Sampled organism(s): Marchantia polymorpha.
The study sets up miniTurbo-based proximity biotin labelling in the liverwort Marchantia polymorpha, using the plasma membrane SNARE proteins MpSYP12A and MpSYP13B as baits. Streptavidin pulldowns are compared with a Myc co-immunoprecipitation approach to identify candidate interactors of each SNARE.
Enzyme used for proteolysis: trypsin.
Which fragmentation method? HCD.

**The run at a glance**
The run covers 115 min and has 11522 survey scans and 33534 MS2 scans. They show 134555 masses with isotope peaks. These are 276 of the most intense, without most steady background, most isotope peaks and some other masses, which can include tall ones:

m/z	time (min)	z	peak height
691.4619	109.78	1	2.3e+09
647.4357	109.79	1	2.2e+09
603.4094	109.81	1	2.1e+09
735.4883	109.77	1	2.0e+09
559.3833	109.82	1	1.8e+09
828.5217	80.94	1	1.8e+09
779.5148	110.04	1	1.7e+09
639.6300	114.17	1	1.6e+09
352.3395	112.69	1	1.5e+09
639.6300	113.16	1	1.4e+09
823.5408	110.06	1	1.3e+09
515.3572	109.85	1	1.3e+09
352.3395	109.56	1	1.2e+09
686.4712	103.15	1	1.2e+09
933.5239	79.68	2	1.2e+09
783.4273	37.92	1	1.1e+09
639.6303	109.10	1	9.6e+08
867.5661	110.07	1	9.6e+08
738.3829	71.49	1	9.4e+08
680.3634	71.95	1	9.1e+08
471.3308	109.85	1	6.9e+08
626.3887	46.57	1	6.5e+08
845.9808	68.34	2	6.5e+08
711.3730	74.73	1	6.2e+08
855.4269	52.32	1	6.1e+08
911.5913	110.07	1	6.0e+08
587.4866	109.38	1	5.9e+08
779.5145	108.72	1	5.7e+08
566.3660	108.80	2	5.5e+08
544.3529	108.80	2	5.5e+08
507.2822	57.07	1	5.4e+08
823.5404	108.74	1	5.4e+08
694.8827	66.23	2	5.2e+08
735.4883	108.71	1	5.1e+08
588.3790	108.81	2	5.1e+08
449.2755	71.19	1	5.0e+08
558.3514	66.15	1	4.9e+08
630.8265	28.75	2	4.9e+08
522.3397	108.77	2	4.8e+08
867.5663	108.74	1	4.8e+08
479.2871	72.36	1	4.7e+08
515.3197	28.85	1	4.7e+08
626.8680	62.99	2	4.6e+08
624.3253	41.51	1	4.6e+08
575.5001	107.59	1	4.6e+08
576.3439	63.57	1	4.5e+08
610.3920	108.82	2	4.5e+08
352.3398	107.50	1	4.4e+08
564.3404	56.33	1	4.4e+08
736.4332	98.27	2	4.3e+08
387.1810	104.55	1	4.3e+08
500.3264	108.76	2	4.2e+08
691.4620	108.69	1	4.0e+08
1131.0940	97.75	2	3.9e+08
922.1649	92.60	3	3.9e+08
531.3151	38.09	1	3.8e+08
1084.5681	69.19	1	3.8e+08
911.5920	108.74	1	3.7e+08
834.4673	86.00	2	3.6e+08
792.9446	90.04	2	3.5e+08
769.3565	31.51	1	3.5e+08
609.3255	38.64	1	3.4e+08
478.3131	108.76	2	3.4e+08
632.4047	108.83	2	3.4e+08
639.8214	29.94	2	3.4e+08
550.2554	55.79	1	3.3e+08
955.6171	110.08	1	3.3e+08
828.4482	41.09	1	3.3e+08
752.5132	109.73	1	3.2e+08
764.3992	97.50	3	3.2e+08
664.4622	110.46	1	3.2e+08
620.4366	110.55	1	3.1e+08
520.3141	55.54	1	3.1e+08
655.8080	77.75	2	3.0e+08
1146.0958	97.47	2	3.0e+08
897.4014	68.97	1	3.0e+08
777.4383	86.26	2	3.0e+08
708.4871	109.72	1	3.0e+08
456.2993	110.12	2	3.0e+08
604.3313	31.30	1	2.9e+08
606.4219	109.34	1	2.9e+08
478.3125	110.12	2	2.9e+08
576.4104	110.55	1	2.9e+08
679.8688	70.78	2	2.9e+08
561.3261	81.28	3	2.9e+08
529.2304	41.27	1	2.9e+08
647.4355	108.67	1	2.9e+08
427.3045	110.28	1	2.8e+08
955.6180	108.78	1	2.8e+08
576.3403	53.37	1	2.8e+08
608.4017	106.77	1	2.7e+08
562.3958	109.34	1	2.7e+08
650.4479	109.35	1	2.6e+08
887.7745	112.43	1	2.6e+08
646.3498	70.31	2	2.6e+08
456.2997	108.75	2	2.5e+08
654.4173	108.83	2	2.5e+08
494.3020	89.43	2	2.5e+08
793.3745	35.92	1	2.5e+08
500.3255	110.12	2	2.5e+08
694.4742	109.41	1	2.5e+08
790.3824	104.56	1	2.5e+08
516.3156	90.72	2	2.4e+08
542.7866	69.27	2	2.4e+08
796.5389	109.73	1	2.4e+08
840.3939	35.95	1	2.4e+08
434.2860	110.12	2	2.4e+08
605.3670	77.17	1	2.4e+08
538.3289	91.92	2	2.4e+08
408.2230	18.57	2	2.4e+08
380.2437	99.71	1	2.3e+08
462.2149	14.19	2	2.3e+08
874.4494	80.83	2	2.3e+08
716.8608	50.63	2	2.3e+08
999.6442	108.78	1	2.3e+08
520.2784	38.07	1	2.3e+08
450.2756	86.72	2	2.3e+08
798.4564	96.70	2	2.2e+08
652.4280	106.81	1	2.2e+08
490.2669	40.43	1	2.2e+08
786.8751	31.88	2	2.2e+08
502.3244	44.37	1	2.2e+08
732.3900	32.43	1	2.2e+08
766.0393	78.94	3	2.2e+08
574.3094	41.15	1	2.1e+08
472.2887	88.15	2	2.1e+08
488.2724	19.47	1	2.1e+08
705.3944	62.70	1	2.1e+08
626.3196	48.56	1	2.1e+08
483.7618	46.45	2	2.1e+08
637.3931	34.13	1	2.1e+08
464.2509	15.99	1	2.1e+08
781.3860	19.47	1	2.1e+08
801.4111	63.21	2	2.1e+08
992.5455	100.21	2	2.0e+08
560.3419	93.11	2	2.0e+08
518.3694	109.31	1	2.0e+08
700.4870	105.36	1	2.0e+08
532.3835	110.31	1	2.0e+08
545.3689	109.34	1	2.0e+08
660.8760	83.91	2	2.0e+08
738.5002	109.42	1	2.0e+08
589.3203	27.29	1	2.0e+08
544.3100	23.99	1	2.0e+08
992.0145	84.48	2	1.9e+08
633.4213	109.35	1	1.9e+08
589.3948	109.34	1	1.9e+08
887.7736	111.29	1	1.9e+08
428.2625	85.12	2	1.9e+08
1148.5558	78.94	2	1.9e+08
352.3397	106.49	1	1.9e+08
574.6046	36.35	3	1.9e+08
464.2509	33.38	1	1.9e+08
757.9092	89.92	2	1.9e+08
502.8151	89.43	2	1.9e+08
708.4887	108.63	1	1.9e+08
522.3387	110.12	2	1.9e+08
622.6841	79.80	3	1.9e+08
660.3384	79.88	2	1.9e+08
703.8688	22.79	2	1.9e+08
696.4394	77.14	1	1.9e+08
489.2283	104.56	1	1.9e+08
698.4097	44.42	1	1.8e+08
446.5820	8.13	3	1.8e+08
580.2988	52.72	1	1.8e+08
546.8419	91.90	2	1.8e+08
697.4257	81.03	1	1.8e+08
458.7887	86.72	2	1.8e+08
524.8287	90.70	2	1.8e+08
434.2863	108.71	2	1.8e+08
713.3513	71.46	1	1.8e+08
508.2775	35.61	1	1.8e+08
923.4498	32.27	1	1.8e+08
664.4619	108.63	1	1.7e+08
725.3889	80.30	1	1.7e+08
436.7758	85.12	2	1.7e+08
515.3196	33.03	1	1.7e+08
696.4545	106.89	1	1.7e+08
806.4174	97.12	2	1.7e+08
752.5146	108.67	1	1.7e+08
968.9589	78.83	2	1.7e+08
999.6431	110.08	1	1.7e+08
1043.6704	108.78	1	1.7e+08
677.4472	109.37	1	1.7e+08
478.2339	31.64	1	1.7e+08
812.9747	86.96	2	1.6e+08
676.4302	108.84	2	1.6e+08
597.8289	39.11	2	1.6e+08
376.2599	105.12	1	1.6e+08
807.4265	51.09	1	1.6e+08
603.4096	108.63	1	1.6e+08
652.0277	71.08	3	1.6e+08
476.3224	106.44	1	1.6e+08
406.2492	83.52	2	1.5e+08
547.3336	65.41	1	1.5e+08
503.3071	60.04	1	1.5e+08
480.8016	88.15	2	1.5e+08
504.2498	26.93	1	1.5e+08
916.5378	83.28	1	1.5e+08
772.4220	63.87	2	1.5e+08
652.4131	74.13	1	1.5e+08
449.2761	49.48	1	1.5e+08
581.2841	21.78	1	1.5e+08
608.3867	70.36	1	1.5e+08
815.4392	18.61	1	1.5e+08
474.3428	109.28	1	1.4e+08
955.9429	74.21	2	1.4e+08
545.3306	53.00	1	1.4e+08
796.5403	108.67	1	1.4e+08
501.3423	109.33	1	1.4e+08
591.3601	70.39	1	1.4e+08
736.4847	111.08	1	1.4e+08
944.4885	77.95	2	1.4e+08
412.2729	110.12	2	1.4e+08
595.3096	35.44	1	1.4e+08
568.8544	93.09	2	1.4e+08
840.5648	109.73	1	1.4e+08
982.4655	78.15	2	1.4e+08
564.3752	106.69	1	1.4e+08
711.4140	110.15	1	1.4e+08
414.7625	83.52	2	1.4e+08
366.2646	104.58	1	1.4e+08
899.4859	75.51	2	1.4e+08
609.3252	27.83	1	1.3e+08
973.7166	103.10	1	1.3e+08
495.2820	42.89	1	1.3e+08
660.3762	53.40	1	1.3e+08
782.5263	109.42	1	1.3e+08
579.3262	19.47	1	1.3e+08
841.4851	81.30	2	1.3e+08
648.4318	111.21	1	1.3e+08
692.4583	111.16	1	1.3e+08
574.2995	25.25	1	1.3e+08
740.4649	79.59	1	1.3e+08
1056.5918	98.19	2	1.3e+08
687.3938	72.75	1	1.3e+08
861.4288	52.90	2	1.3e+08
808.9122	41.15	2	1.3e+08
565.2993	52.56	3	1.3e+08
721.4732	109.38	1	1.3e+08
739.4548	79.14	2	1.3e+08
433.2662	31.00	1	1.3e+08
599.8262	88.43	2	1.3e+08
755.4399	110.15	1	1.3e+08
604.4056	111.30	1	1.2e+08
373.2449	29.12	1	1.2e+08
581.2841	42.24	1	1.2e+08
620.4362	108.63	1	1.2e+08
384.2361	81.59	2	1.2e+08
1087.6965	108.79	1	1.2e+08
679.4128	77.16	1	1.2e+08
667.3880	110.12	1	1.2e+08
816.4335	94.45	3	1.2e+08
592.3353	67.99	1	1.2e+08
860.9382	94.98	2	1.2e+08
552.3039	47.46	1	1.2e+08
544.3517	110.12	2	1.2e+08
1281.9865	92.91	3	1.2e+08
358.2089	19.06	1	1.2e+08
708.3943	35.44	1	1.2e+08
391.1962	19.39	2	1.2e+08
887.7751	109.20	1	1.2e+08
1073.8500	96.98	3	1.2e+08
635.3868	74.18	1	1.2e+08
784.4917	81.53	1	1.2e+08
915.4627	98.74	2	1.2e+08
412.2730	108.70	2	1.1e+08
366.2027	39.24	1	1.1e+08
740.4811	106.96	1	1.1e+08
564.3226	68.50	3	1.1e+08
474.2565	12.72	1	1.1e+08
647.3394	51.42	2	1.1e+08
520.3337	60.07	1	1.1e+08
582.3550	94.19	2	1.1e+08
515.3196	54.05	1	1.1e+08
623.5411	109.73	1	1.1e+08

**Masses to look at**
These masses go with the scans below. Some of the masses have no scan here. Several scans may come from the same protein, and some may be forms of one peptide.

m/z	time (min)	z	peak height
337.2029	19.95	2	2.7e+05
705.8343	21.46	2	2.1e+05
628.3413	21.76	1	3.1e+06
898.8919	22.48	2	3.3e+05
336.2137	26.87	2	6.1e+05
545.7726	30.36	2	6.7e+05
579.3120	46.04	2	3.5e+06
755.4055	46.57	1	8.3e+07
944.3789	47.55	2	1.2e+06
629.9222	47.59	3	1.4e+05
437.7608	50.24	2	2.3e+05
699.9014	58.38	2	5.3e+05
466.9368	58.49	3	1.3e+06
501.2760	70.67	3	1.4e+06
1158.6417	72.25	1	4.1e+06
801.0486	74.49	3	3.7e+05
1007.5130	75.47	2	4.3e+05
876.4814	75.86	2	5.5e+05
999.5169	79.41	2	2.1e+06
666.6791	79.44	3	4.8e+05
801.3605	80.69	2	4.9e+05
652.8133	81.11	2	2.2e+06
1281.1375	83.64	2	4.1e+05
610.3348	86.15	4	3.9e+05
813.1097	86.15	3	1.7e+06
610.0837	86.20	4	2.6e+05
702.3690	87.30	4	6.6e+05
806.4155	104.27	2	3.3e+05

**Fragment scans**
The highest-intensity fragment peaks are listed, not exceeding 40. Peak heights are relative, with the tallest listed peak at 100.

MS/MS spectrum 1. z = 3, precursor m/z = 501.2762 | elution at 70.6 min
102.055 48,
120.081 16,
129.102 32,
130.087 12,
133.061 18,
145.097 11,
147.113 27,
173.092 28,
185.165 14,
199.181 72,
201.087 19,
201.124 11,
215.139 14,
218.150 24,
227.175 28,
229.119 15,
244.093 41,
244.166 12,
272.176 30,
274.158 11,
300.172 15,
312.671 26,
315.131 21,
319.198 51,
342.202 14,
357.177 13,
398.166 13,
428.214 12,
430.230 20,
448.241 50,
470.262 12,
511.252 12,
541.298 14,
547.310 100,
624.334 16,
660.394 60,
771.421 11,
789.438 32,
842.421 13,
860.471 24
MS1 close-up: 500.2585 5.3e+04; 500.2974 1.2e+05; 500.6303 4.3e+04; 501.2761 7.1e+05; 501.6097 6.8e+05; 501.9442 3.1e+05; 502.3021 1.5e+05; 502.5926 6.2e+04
Proposed sequence: none found

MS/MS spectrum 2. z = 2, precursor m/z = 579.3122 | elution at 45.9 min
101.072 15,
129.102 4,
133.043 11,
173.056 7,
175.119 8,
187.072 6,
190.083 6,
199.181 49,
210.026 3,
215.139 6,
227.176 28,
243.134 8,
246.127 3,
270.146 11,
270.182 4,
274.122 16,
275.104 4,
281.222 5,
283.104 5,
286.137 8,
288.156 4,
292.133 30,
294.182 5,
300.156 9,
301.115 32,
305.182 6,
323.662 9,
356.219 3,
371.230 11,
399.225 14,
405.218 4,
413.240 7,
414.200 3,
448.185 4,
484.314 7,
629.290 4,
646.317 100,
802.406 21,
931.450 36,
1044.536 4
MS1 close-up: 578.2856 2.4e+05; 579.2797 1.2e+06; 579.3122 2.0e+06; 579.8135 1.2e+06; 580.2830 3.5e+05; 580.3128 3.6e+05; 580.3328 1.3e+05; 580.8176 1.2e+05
Proposed sequence: ILEGVPGTSER
Confidence in the match: 99%
Peak identities: {"646.317": "y6", "199.181": "a2", "931.450": "y9", "227.176": "b2", "802.406": "y8", "399.225": "LEGV internal", "323.662": "y6 2+", "300.156": "LEG internal", "175.119": "y1", "243.134": "LE internal", "413.240": "b4", "187.072": "EG internal", "215.139": "LE-CO internal", "1044.536": "y10", "629.290": "y6-NH3", "356.219": "b3"}

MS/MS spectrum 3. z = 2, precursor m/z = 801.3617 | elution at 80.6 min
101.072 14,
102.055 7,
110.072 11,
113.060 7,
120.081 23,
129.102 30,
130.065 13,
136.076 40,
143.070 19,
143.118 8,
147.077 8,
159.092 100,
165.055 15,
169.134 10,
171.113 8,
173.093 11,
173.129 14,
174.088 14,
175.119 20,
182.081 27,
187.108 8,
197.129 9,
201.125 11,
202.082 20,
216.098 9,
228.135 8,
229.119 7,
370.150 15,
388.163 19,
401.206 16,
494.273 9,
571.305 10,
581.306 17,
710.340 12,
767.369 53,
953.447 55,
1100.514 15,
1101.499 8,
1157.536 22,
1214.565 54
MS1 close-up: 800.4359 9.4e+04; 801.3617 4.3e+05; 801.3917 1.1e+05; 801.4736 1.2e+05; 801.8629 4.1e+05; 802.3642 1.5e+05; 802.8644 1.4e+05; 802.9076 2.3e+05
Proposed sequence: NSWGGFWGESGYVR
Confidence in the match: 99%
Peak identities: {"159.092": "imm. W", "953.447": "y8", "1214.565": "y11", "767.369": "y7", "136.076": "imm. Y", "120.081": "imm. F", "1157.536": "y10", "202.082": "b2", "175.119": "y1", "388.163": "b3", "581.306": "y5", "1100.514": "y9", "370.150": "b3-H2O", "174.088": "a2", "710.340": "y6", "494.273": "y4", "102.055": "imm. E"}

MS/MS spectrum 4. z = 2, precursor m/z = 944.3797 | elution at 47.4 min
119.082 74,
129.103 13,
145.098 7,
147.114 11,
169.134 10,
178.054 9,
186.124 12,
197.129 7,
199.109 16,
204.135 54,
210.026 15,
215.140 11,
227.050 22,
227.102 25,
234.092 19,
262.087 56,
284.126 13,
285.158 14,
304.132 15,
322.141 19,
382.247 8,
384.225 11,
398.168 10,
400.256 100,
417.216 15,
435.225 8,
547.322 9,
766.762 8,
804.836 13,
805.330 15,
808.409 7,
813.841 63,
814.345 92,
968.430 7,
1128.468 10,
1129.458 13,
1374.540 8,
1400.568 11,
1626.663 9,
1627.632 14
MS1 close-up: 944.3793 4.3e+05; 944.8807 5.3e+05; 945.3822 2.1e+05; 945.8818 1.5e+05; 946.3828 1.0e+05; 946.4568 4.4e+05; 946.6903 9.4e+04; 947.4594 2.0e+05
Proposed sequence: TC[Carbamidomethyl]PEGNTC[Carbamidomethyl]C[Carbamidomethyl]C[Carbamidomethyl]TFPVGK
Confidence in the match: 99%
Peak identities: {"400.256": "y4", "814.345": "y14 2+ isotope", "813.841": "y14 2+", "262.087": "b2", "204.135": "y2", "227.102": "PE internal", "234.092": "a2", "199.109": "PE-CO internal", "805.330": "y14-NH3 2+", "129.103": "y1-H2O", "804.836": "y14-H2O 2+", "284.126": "PEG internal", "186.124": "y2-H2O", "147.114": "y1", "1400.568": "y12", "398.168": "PEGN internal", "1128.468": "y9", "169.134": "PV-CO internal", "1626.663": "y14", "547.322": "y5", "382.247": "y4-H2O", "808.409": "y7", "968.430": "y8", "197.129": "PV internal"}

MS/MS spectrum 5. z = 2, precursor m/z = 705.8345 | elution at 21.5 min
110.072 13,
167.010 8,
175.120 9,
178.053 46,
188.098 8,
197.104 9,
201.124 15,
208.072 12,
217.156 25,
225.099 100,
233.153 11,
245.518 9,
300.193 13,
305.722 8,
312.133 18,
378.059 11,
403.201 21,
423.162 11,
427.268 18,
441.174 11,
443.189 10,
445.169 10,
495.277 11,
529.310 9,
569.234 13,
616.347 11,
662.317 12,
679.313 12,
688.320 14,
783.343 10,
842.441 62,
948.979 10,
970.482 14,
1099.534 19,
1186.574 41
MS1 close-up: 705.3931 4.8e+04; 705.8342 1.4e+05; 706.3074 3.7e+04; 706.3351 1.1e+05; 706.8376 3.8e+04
Proposed sequence: SHSEQPESPGLSR
Confidence in the match: 99%
Peak identities: {"225.099": "b2", "842.441": "y8", "1186.574": "y11", "1099.534": "y10", "312.133": "b3", "201.124": "LS internal", "569.234": "b5", "110.072": "imm. H", "662.317": "y12 2+", "441.174": "b4", "616.347": "y6", "423.162": "b4-H2O", "175.120": "y1", "529.310": "y5", "197.104": "a2"}

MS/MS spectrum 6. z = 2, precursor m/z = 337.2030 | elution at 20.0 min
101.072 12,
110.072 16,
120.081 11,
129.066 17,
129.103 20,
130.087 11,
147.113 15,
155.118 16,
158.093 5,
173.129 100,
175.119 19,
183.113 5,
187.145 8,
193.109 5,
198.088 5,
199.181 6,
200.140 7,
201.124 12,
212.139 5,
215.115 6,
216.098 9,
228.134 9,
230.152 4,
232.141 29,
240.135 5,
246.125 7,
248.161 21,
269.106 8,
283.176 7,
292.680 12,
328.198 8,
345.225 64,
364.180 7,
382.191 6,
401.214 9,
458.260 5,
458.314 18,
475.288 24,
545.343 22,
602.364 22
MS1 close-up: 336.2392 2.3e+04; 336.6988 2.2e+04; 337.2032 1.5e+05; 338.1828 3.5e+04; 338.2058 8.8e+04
Proposed sequence: AGSLIGR
Confidence in the match: 99%
Peak identities: {"173.129": "SL-CO internal", "345.225": "y3", "232.141": "y2", "545.343": "y5", "602.364": "y6", "175.119": "y1", "458.314": "y4", "129.066": "b2", "292.680": "y6-H2O 2+", "201.124": "SL internal", "101.072": "a2", "216.098": "b3", "328.198": "parent-H2O 2+", "215.115": "y2-NH3", "198.088": "b3-H2O", "183.113": "SL-H2O internal", "158.093": "y1-NH3"}

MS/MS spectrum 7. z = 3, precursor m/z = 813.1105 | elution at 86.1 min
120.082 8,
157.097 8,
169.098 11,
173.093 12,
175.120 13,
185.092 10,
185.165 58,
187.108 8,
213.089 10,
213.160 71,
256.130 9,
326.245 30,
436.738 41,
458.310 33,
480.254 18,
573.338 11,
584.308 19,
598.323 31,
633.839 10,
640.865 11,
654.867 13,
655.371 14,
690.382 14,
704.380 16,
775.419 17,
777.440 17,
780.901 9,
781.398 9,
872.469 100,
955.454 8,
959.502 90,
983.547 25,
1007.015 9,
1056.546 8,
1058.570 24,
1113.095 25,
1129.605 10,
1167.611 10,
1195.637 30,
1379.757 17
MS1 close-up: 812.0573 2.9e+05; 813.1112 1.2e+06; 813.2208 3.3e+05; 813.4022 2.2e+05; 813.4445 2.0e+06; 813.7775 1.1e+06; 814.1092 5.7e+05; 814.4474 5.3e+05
Proposed sequence: IVLVSAREDPDLAVSPAMDGLLR
Confidence in the match: 99%
Peak identities: {"872.469": "y8", "959.502": "y9", "213.160": "b2", "185.165": "a2", "436.738": "y8 2+", "458.310": "y4", "598.323": "b11 2+", "326.245": "b3", "1195.637": "b11", "1113.095": "y21 2+", "983.547": "b9", "1058.570": "y10", "480.254": "y9 2+", "1379.757": "b13", "775.419": "y7", "704.380": "y6", "655.371": "b12 2+ isotope", "690.382": "b13 2+", "175.120": "y1", "654.867": "b12 2+", "169.098": "PA internal", "573.338": "y5", "213.089": "DP internal", "1129.605": "y11", "185.092": "SP internal", "1007.015": "y19 2+", "256.130": "SPA internal", "1056.546": "y20 2+", "187.108": "VS internal", "157.097": "SP-CO internal"}

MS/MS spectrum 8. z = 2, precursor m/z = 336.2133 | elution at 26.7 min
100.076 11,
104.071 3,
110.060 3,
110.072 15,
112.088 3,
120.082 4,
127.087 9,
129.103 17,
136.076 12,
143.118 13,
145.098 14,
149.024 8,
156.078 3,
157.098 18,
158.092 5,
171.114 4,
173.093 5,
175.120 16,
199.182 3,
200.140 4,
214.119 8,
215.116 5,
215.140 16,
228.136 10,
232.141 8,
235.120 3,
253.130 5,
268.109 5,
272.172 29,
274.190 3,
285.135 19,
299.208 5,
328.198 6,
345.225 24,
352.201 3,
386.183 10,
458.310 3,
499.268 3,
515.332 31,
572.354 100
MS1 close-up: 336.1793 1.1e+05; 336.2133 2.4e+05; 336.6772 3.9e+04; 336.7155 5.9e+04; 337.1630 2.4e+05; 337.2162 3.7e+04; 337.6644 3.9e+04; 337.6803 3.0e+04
Proposed sequence: VGGIIGR
Confidence in the match: 99%
Peak identities: {"572.354": "y6", "515.332": "y5", "345.225": "y3", "157.098": "b2", "129.103": "a2", "175.120": "y1", "143.118": "GI-CO internal", "228.136": "GGI internal", "214.119": "b3", "232.141": "y2", "328.198": "y3-NH3", "158.092": "y1-NH3", "215.116": "y2-NH3", "171.114": "GI internal", "458.310": "y4", "112.088": "imm. R-NH3"}

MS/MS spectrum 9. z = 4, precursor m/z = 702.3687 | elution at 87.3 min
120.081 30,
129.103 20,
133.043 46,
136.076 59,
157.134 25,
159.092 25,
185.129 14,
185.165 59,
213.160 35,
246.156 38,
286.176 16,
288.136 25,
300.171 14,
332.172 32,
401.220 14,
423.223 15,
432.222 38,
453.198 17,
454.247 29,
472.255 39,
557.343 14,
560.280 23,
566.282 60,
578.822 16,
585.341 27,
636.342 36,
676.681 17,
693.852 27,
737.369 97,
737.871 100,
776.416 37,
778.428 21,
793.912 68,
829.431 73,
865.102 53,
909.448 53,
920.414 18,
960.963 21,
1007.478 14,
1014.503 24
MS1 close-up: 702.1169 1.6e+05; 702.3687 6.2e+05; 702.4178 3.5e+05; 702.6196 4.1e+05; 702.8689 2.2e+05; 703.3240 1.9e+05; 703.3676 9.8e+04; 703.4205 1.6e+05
Proposed sequence: VLPPEELPLC[Carbamidomethyl]ALSDDRVVEIQGEAR picked at isotope +1
Confidence in the match: 99%
Peak identities: {"737.871": "y13 2+ isotope", "737.369": "y13 2+", "829.431": "y15 2+", "793.912": "y14 2+", "566.282": "PPEEL internal", "185.165": "a2", "909.448": "y16 2+", "865.102": "y23 3+", "133.043": "imm. C(cam)", "432.222": "y4", "246.156": "y2", "636.342": "y11 2+", "213.160": "b2", "693.852": "y12 2+", "157.134": "AL-CO internal", "1014.503": "y18 2+", "560.280": "y5", "778.428": "b7", "676.681": "y18 3+", "453.198": "PPEE internal", "578.822": "y10 2+", "185.129": "AL internal"}

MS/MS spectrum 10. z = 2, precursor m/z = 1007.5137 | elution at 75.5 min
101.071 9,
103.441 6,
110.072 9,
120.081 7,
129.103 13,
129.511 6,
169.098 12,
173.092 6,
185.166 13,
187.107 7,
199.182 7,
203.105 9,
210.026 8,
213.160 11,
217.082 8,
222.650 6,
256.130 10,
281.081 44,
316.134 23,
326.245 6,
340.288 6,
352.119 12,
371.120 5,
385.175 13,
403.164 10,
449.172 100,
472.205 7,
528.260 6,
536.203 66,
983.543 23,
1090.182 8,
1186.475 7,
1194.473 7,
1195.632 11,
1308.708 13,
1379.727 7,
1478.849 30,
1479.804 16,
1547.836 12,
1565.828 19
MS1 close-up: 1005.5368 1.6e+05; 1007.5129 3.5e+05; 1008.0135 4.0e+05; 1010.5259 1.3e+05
Compared with scan 7, the neutral mass is about 423.30 Da lighter. Shared peaks include that scan's b2, b3, b9, b11 and b13. Moved by the same mass: scan 7's y6 to 281.081 (y2 here), y7 to 352.119 (y3 here), y8 to 449.172 (y4 here), y9 to 536.203 (y5 here).
Proposed sequence: IVLVSAREDPDLAVSPAM[Oxidation]D
Confidence in the match: 99%
Peak identities: {"449.172": "y4", "536.203": "y5", "281.081": "y2", "1478.849": "b14", "316.134": "PAM[Oxidation] internal", "983.543": "b9", "1565.828": "b15", "385.175": "y4-CH4SO", "1308.708": "b12", "185.166": "a2", "352.119": "y3", "1547.836": "b15-H2O", "169.098": "PA internal", "1195.632": "b11", "213.160": "b2", "403.164": "SPAM[Oxidation] internal", "256.130": "SPA internal", "217.082": "y2-CH4SO", "1379.727": "b13", "187.107": "VS internal", "472.205": "y5-CH4SO", "326.245": "b3"}

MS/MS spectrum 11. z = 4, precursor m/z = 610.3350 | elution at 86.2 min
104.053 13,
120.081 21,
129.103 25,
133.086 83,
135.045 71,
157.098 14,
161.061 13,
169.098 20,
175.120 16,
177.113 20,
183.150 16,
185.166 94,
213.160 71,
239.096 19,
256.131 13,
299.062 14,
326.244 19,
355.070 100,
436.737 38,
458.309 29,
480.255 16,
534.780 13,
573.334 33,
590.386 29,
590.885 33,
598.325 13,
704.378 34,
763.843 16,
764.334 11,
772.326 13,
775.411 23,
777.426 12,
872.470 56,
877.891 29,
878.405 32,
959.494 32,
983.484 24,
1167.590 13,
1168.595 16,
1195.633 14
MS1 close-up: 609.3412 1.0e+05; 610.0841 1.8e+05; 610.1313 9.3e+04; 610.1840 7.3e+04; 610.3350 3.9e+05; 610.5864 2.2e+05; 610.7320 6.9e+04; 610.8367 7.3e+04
Proposed sequence: IVLVSAREDPDLAVSPAMDGLLR picked at isotope +1
Confidence in the match: 90%
Peak identities: {"185.166": "a2", "213.160": "b2", "872.470": "y8", "436.737": "y8 2+", "704.378": "y6", "573.334": "y5", "959.494": "y9", "458.309": "y4", "775.411": "y7", "169.098": "PA internal", "326.244": "b3", "175.120": "y1", "480.255": "y9 2+", "1195.633": "b11", "598.325": "b11 2+", "256.131": "SPA internal", "104.053": "imm. M"}

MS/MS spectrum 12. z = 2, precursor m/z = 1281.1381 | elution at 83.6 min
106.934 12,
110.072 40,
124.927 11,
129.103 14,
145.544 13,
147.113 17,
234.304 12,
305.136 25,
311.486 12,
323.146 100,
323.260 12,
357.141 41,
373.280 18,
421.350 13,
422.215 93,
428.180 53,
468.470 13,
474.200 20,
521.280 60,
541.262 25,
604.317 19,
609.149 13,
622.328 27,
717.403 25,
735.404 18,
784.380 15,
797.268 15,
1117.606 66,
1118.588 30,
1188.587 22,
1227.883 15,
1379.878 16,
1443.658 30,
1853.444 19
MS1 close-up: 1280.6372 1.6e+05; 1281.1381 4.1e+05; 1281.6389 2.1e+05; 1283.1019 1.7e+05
Proposed sequence: NAHVVTIDSYEDVPFNDEAALLK picked at isotope +1
Confidence in the match: 80%
Alternative assignments: NAHVVTIDSYEDVPFN[Deamidated]DEAALLK (prob. 10%)
The 1 Da shift has two readings: isotope or deamidation.
Peak identities under the best match: {"323.146": "b3", "422.215": "b4", "1117.606": "y10", "521.280": "b5", "110.072": "imm. H", "1443.658": "b13", "622.328": "b6", "305.136": "b3-H2O", "717.403": "b7-H2O", "474.200": "PFND internal", "604.317": "b6-H2O", "373.280": "y3", "735.404": "b7", "147.113": "y1", "129.103": "y1-H2O"}

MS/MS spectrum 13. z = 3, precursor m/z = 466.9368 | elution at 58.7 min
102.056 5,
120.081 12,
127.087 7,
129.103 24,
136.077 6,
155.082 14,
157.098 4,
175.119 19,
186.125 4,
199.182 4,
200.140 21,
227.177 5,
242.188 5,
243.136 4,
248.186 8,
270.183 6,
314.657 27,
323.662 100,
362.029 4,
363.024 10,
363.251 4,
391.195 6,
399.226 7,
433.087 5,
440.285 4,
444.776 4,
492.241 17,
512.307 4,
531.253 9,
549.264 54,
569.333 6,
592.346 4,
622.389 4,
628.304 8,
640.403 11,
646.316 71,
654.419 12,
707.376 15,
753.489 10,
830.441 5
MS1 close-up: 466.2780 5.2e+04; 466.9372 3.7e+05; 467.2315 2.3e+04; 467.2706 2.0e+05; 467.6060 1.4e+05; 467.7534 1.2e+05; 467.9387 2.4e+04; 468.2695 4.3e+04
Compared with scan 2, this peptide measures about 241.18 Da heavier. Recurring here: scan 2's y1, y6 and y6 2+. Moved by the same mass: scan 2's b4 to 654.419 (b6 here).
Proposed sequence: IKILEGVPGTSER
Confidence in the match: 99%
Peak identities: {"323.662": "y6 2+", "646.316": "y6", "549.264": "y5", "314.657": "y6-H2O 2+", "129.103": "GV-CO internal", "175.119": "y1", "492.241": "y4", "155.082": "PG internal", "654.419": "b6", "753.489": "b7", "531.253": "y5-H2O", "628.304": "y6-H2O", "127.087": "PG-CO internal", "399.226": "LEGV internal", "391.195": "y3", "227.177": "IL internal", "242.188": "b2", "102.056": "imm. E", "243.136": "LE internal", "157.098": "GV internal", "199.182": "IL-CO internal"}

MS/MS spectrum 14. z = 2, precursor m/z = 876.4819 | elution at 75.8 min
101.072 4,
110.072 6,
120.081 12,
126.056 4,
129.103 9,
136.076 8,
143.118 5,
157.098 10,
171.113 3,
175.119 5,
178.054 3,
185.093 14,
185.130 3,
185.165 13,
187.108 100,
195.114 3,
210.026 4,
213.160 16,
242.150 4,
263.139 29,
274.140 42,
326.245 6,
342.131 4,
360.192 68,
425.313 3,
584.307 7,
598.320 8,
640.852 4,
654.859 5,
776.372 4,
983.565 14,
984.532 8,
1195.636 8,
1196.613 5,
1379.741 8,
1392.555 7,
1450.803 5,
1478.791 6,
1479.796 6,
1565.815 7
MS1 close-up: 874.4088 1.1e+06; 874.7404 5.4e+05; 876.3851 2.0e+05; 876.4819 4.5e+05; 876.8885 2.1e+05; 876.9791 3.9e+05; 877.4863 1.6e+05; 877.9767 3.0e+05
Relative to scan 7, the neutral mass is about 685.36 Da lighter. Recurring here: scan 7's b2, b3, b11, b11 2+ and b12 2+. Moved by the same mass: scan 7's y8 to 187.108 (y2 here), y9 to 274.140 (y3 here).
Proposed sequence: IVLVSAREDPDLAVSPA
Confidence in the match: 99%
Peak identities: {"187.108": "y2", "274.140": "y3", "213.160": "b2", "185.093": "SP internal", "185.165": "a2", "157.098": "SP-CO internal", "598.320": "b11 2+", "1195.636": "b11", "326.245": "b3", "654.859": "b12 2+", "143.118": "AV-CO internal", "342.131": "EDP internal", "425.313": "b4", "185.130": "LA internal", "171.113": "AV internal"}

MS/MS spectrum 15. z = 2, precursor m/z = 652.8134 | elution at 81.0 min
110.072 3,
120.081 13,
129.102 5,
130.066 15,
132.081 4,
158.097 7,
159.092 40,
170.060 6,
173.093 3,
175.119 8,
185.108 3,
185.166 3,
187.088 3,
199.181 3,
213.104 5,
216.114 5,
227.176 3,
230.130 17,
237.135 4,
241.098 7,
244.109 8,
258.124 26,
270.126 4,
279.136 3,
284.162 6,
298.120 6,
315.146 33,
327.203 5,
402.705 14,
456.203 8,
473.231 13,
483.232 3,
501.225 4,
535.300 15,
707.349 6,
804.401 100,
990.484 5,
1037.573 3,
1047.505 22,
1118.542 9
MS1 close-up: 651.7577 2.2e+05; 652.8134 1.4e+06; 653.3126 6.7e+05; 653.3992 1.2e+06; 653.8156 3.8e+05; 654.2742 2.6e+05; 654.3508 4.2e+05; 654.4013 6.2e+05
Proposed sequence: WAGWPGDNVFR
Confidence in the match: 99%
Peak identities: {"804.401": "y7", "159.092": "imm. W", "315.146": "b3", "258.124": "b2", "1047.505": "y9", "230.130": "a2", "535.300": "y4", "402.705": "y7 2+", "473.231": "a4", "120.081": "imm. F", "1118.542": "y10", "175.119": "y1", "244.109": "GW internal", "707.349": "y6", "216.114": "GW-CO internal", "990.484": "y8", "501.225": "b4"}

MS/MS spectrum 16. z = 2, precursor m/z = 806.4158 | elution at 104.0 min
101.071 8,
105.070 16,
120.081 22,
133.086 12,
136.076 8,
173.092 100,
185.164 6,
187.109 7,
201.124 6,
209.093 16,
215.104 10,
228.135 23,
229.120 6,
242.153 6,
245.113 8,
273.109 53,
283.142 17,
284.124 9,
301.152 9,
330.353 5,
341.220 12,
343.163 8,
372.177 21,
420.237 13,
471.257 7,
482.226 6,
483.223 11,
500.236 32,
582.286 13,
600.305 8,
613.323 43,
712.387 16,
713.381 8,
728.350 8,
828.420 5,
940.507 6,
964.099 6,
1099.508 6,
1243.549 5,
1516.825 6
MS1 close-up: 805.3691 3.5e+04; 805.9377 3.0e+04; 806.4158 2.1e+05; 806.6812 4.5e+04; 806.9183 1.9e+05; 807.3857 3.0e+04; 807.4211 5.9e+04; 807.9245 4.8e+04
Proposed sequence: EVPSSLSAEFFSRR
Confidence in the match: 50%
Peak identities: {"613.323": "b6", "500.236": "b5", "120.081": "imm. F", "712.387": "y5", "600.305": "y10 2+", "482.226": "b5-H2O", "229.120": "b2", "201.124": "a2"}

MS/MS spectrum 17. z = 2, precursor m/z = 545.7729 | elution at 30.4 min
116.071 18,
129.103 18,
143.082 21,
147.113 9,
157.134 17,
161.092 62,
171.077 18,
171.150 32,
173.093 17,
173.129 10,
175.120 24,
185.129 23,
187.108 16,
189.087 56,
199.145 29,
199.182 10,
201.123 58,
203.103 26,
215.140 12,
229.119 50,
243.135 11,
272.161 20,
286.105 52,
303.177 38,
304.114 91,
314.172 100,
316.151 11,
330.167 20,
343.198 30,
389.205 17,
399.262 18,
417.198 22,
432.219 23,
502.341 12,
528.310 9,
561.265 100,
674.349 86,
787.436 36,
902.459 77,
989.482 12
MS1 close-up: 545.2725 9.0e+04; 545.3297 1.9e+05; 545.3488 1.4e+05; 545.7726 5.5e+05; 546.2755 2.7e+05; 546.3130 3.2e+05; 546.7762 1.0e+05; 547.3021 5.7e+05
Proposed sequence: TSDQELIER
Confidence in the match: 60%
Peak identities: {"304.114": "b3", "902.459": "y7", "161.092": "a2", "189.087": "b2", "286.105": "b3-H2O", "787.436": "y6", "175.120": "y1", "171.077": "b2-H2O", "989.482": "y8"}

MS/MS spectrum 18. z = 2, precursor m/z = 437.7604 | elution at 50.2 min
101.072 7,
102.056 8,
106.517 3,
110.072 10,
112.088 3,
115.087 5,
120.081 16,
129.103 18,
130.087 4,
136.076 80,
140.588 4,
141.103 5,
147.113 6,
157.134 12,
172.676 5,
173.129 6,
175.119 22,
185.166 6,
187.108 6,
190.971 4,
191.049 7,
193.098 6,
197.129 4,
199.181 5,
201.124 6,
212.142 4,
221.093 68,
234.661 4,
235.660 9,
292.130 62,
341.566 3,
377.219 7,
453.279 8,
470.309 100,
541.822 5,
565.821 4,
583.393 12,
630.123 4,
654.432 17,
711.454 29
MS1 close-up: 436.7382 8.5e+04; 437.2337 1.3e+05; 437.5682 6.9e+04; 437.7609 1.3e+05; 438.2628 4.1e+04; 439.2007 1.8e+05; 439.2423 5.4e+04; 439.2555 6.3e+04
Proposed sequence: YGAIPVVR
Confidence in the match: 99%
Peak identities: {"470.309": "y4", "136.076": "imm. Y", "221.093": "b2", "292.130": "b3", "711.454": "y7", "175.119": "y1", "654.432": "y6", "583.393": "y5", "235.660": "y4 2+", "453.279": "y4-NH3", "193.098": "a2", "197.129": "PV internal", "112.088": "imm. R-NH3"}

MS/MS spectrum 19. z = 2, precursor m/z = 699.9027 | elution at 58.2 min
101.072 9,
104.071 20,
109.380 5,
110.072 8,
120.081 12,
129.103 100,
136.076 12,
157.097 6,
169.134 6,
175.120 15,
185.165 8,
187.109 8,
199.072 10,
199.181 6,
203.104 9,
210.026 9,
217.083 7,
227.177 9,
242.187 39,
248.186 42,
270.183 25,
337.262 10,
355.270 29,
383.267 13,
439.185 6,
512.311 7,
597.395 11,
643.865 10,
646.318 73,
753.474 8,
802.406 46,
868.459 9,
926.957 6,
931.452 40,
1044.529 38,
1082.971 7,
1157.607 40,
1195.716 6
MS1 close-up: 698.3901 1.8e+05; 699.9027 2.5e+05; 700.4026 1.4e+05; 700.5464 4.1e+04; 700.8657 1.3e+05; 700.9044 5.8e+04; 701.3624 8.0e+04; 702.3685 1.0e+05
The same neutral mass as scan 13, at another charge. Recurring here: that scan's b2, b7, y1 and y6.
Proposed sequence: IKILEGVPGTSER
Confidence in the match: 99%
Peak identities: {"129.103": "GV-CO internal", "646.318": "y6", "802.406": "y8", "1157.607": "y11", "931.452": "y9", "242.187": "b2", "1044.529": "y10", "355.270": "b3", "175.120": "y1", "597.395": "b5", "199.072": "SE-H2O internal", "337.262": "b3-H2O", "227.177": "IL internal", "753.474": "b7", "217.083": "SE internal", "199.181": "IL-CO internal", "157.097": "GV internal"}

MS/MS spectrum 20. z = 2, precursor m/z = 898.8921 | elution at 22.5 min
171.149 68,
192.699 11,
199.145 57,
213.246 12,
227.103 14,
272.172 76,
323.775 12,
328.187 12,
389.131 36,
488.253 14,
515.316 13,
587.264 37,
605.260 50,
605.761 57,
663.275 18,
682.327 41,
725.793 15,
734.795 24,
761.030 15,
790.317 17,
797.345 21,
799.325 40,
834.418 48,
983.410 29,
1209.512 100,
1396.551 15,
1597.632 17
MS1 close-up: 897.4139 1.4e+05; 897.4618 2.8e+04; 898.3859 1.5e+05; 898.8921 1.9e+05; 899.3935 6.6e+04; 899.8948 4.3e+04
Proposed sequence: VVEGSDPEGEDGHSEPR picked at isotope +1
Confidence in the match: 99%
Peak identities: {"1209.512": "y11", "272.172": "y2", "171.149": "a2", "605.761": "y11 2+ isotope", "199.145": "b2", "605.260": "y11 2+", "682.327": "y6", "799.325": "y15 2+", "587.264": "b6", "389.131": "EGSD internal", "983.410": "y9", "734.795": "y14 2+", "797.345": "y7", "790.317": "y15-H2O 2+", "1597.632": "y15", "725.793": "y14-H2O 2+", "488.253": "y4", "227.103": "PE internal", "328.187": "b3"}

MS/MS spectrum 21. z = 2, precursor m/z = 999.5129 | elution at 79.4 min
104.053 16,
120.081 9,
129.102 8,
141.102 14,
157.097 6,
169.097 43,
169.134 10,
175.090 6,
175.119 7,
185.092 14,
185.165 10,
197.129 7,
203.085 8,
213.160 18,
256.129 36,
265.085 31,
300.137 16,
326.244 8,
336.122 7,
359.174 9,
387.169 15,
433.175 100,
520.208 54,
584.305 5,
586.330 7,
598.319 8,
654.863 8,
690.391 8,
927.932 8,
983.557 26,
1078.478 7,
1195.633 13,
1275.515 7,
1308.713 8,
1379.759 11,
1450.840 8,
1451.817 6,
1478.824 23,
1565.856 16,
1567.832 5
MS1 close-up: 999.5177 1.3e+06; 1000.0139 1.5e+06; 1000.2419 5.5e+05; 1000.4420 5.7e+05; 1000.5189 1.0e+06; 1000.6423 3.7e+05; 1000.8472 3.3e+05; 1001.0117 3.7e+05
Relative to scan 10, the neutral mass is about 16.00 Da lighter. Recurring here: scan 10's b2, b3, b9, b11, b12, b14 and b15. Shifted by that mass: that scan's y2 to 265.085, y3 to 336.122, y4 to 433.175, y5 to 520.208.
Proposed sequence: IVLVSAREDPDLAVSPAMD
Confidence in the match: 99%
Peak identities: {"433.175": "y4", "520.208": "y5", "169.097": "PA internal", "256.129": "SPA internal", "265.085": "y2", "983.557": "b9", "1478.824": "b14", "213.160": "b2", "300.137": "PAM internal", "104.053": "imm. M", "1565.856": "b15", "387.169": "SPAM internal", "185.092": "SP internal", "141.102": "PA-CO internal", "1195.633": "b11", "1379.759": "b13", "185.165": "a2", "203.085": "AM internal", "326.244": "b3", "654.863": "b12 2+", "598.319": "b11 2+", "1308.713": "b12", "336.122": "y3", "157.097": "SP-CO internal", "175.090": "AM-CO internal"}

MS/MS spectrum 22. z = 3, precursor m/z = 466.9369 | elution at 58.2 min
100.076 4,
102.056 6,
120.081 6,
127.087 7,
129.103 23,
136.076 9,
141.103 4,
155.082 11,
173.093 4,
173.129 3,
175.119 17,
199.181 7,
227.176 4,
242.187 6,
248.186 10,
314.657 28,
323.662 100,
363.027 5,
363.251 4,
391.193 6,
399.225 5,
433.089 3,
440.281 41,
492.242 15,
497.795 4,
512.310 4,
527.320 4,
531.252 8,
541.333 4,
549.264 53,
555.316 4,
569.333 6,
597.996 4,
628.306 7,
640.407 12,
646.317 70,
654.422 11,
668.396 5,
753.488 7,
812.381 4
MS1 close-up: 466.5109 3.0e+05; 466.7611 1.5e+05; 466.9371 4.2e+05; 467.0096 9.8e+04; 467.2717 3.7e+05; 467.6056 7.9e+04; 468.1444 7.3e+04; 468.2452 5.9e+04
Same precursor as scan 13. Shared peaks include scan 13's b6, b7, y1, y3, y4, y5, y6 and y6 2+.
Proposed sequence: IKILEGVPGTSER
Confidence in the match: 99%
Peak identities: {"323.662": "y6 2+", "646.317": "y6", "549.264": "y5", "314.657": "y6-H2O 2+", "175.119": "y1", "492.242": "y4", "155.082": "PG internal", "654.422": "b6", "531.252": "y5-H2O", "753.488": "b7", "199.181": "IL-CO internal", "628.306": "y6-H2O", "127.087": "PG-CO internal", "391.193": "y3", "102.056": "imm. E", "242.187": "b2", "399.225": "LEGV internal", "227.176": "IL internal"}

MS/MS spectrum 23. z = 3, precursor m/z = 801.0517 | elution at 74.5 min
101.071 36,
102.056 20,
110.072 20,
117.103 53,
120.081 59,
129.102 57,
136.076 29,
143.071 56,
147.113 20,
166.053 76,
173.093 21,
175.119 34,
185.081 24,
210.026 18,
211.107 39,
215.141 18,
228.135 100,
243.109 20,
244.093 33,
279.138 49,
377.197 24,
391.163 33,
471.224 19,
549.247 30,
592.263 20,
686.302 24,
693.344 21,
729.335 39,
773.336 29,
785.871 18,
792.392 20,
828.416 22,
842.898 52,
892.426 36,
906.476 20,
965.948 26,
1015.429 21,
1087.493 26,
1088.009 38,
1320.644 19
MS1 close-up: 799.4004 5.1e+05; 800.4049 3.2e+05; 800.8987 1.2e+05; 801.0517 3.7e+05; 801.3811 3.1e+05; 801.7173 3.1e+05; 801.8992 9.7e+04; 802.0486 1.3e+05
Proposed sequence: VQNEFVNLSNQLNQSHGDMAR
Confidence in the match: 99%
Peak identities: {"228.135": "b2", "120.081": "imm. F", "842.898": "y15 2+", "729.335": "y13 2+", "211.107": "b2-NH3", "892.426": "y16 2+", "101.071": "imm. Q", "175.119": "y1", "244.093": "NE internal", "391.163": "NEF internal", "549.247": "y5", "773.336": "y7", "1087.493": "y19 2+", "965.948": "y17 2+", "377.197": "y3", "686.302": "y6", "1015.429": "y9", "102.056": "imm. E", "243.109": "QN internal", "110.072": "imm. H", "471.224": "b4", "785.871": "y14 2+"}

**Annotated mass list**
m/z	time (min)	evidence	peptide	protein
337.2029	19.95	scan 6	AGSLIGR	K Homology domain-containing protein (A0A176WRQ4)
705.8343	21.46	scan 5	SHSEQPESPGLSR	K Homology domain-containing protein (A0A176WRQ4)
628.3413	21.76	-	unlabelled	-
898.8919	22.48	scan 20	VVEGSDPEGEDGHSEPR picked at isotope +1	K Homology domain-containing protein (A0A176WRQ4)
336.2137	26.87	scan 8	VGGIIGR	K Homology domain-containing protein (A0A176WRQ4)
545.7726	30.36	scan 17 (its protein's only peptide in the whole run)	TSDQELIER (uncertain)	Uncharacterized protein (A0A176VNY9), if the peptide is right (rests on one peptide)
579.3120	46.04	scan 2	ILEGVPGTSER	K Homology domain-containing protein (A0A176WRQ4)
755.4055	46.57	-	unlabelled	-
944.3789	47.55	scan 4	TC[Carbamidomethyl]PEGNTC[Carbamidomethyl]C[Carbamidomethyl]C[Carbamidomethyl]TFPVGK	Granulins domain-containing protein (A0A176W807)
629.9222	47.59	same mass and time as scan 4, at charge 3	TC[Carbamidomethyl]PEGNTC[Carbamidomethyl]C[Carbamidomethyl]C[Carbamidomethyl]TFPVGK	Granulins domain-containing protein (A0A176W807)
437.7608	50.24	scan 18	YGAIPVVR	starch synthase (A0A176WHZ6)
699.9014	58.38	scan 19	IKILEGVPGTSER	K Homology domain-containing protein (A0A176WRQ4)
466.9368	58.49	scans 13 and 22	IKILEGVPGTSER	K Homology domain-containing protein (A0A176WRQ4)
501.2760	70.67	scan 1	unlabelled	-
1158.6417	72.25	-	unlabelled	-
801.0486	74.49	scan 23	VQNEFVNLSNQLNQSHGDMAR	starch synthase (A0A176WHZ6)
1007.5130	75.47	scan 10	IVLVSAREDPDLAVSPAM[Oxidation]D	K Homology domain-containing protein (A0A176WRQ4)
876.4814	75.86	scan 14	IVLVSAREDPDLAVSPA	K Homology domain-containing protein (A0A176WRQ4)
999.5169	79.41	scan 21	IVLVSAREDPDLAVSPAMD	K Homology domain-containing protein (A0A176WRQ4)
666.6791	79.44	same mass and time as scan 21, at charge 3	IVLVSAREDPDLAVSPAMD	K Homology domain-containing protein (A0A176WRQ4)
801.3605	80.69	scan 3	NSWGGFWGESGYVR	Granulins domain-containing protein (A0A176W807)
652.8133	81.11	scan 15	WAGWPGDNVFR	K Homology domain-containing protein (A0A176WRQ4)
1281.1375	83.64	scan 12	NAHVVTIDSYEDVPFNDEAALLK picked at isotope +1 (uncertain)	Granulins domain-containing protein (A0A176W807)
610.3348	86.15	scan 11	IVLVSAREDPDLAVSPAMDGLLR picked at isotope +1	K Homology domain-containing protein (A0A176WRQ4)
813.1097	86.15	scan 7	IVLVSAREDPDLAVSPAMDGLLR	K Homology domain-containing protein (A0A176WRQ4)
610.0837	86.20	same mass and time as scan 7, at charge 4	IVLVSAREDPDLAVSPAMDGLLR	K Homology domain-containing protein (A0A176WRQ4)
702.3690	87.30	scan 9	VLPPEELPLC[Carbamidomethyl]ALSDDRVVEIQGEAR picked at isotope +1	K Homology domain-containing protein (A0A176WRQ4)
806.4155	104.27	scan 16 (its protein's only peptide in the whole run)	EVPSSLSAEFFSRR (only a guess)	Uncharacterized protein (A0AAF6AYR3), if the peptide is right (rests on one peptide)

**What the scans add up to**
- Scans 2, 5, 6, 7, 8, 9, 10, 11, 13, 14, 15, 19, 20, 21 and 22: 11 peptides of K Homology domain-containing protein (AXG93_392s1400, A0A176WRQ4). These scans cover residues 26-38, 67-77, 85-91, 107-142, 147-163, 180-186 and 204-228 of its 480 residues.
- Scans 3, 4 and 12: 3 peptides of Granulins domain-containing protein (AXG93_223s1220, A0A176W807). These scans cover residues 271-293, 349-362 and 416-431 of its 502 residues.
- Scans 18 and 23: 2 peptides of starch synthase (AXG93_4085s1320, A0A176WHZ6). These scans cover residues 993-1013 and 1052-1059 of its 1161 residues.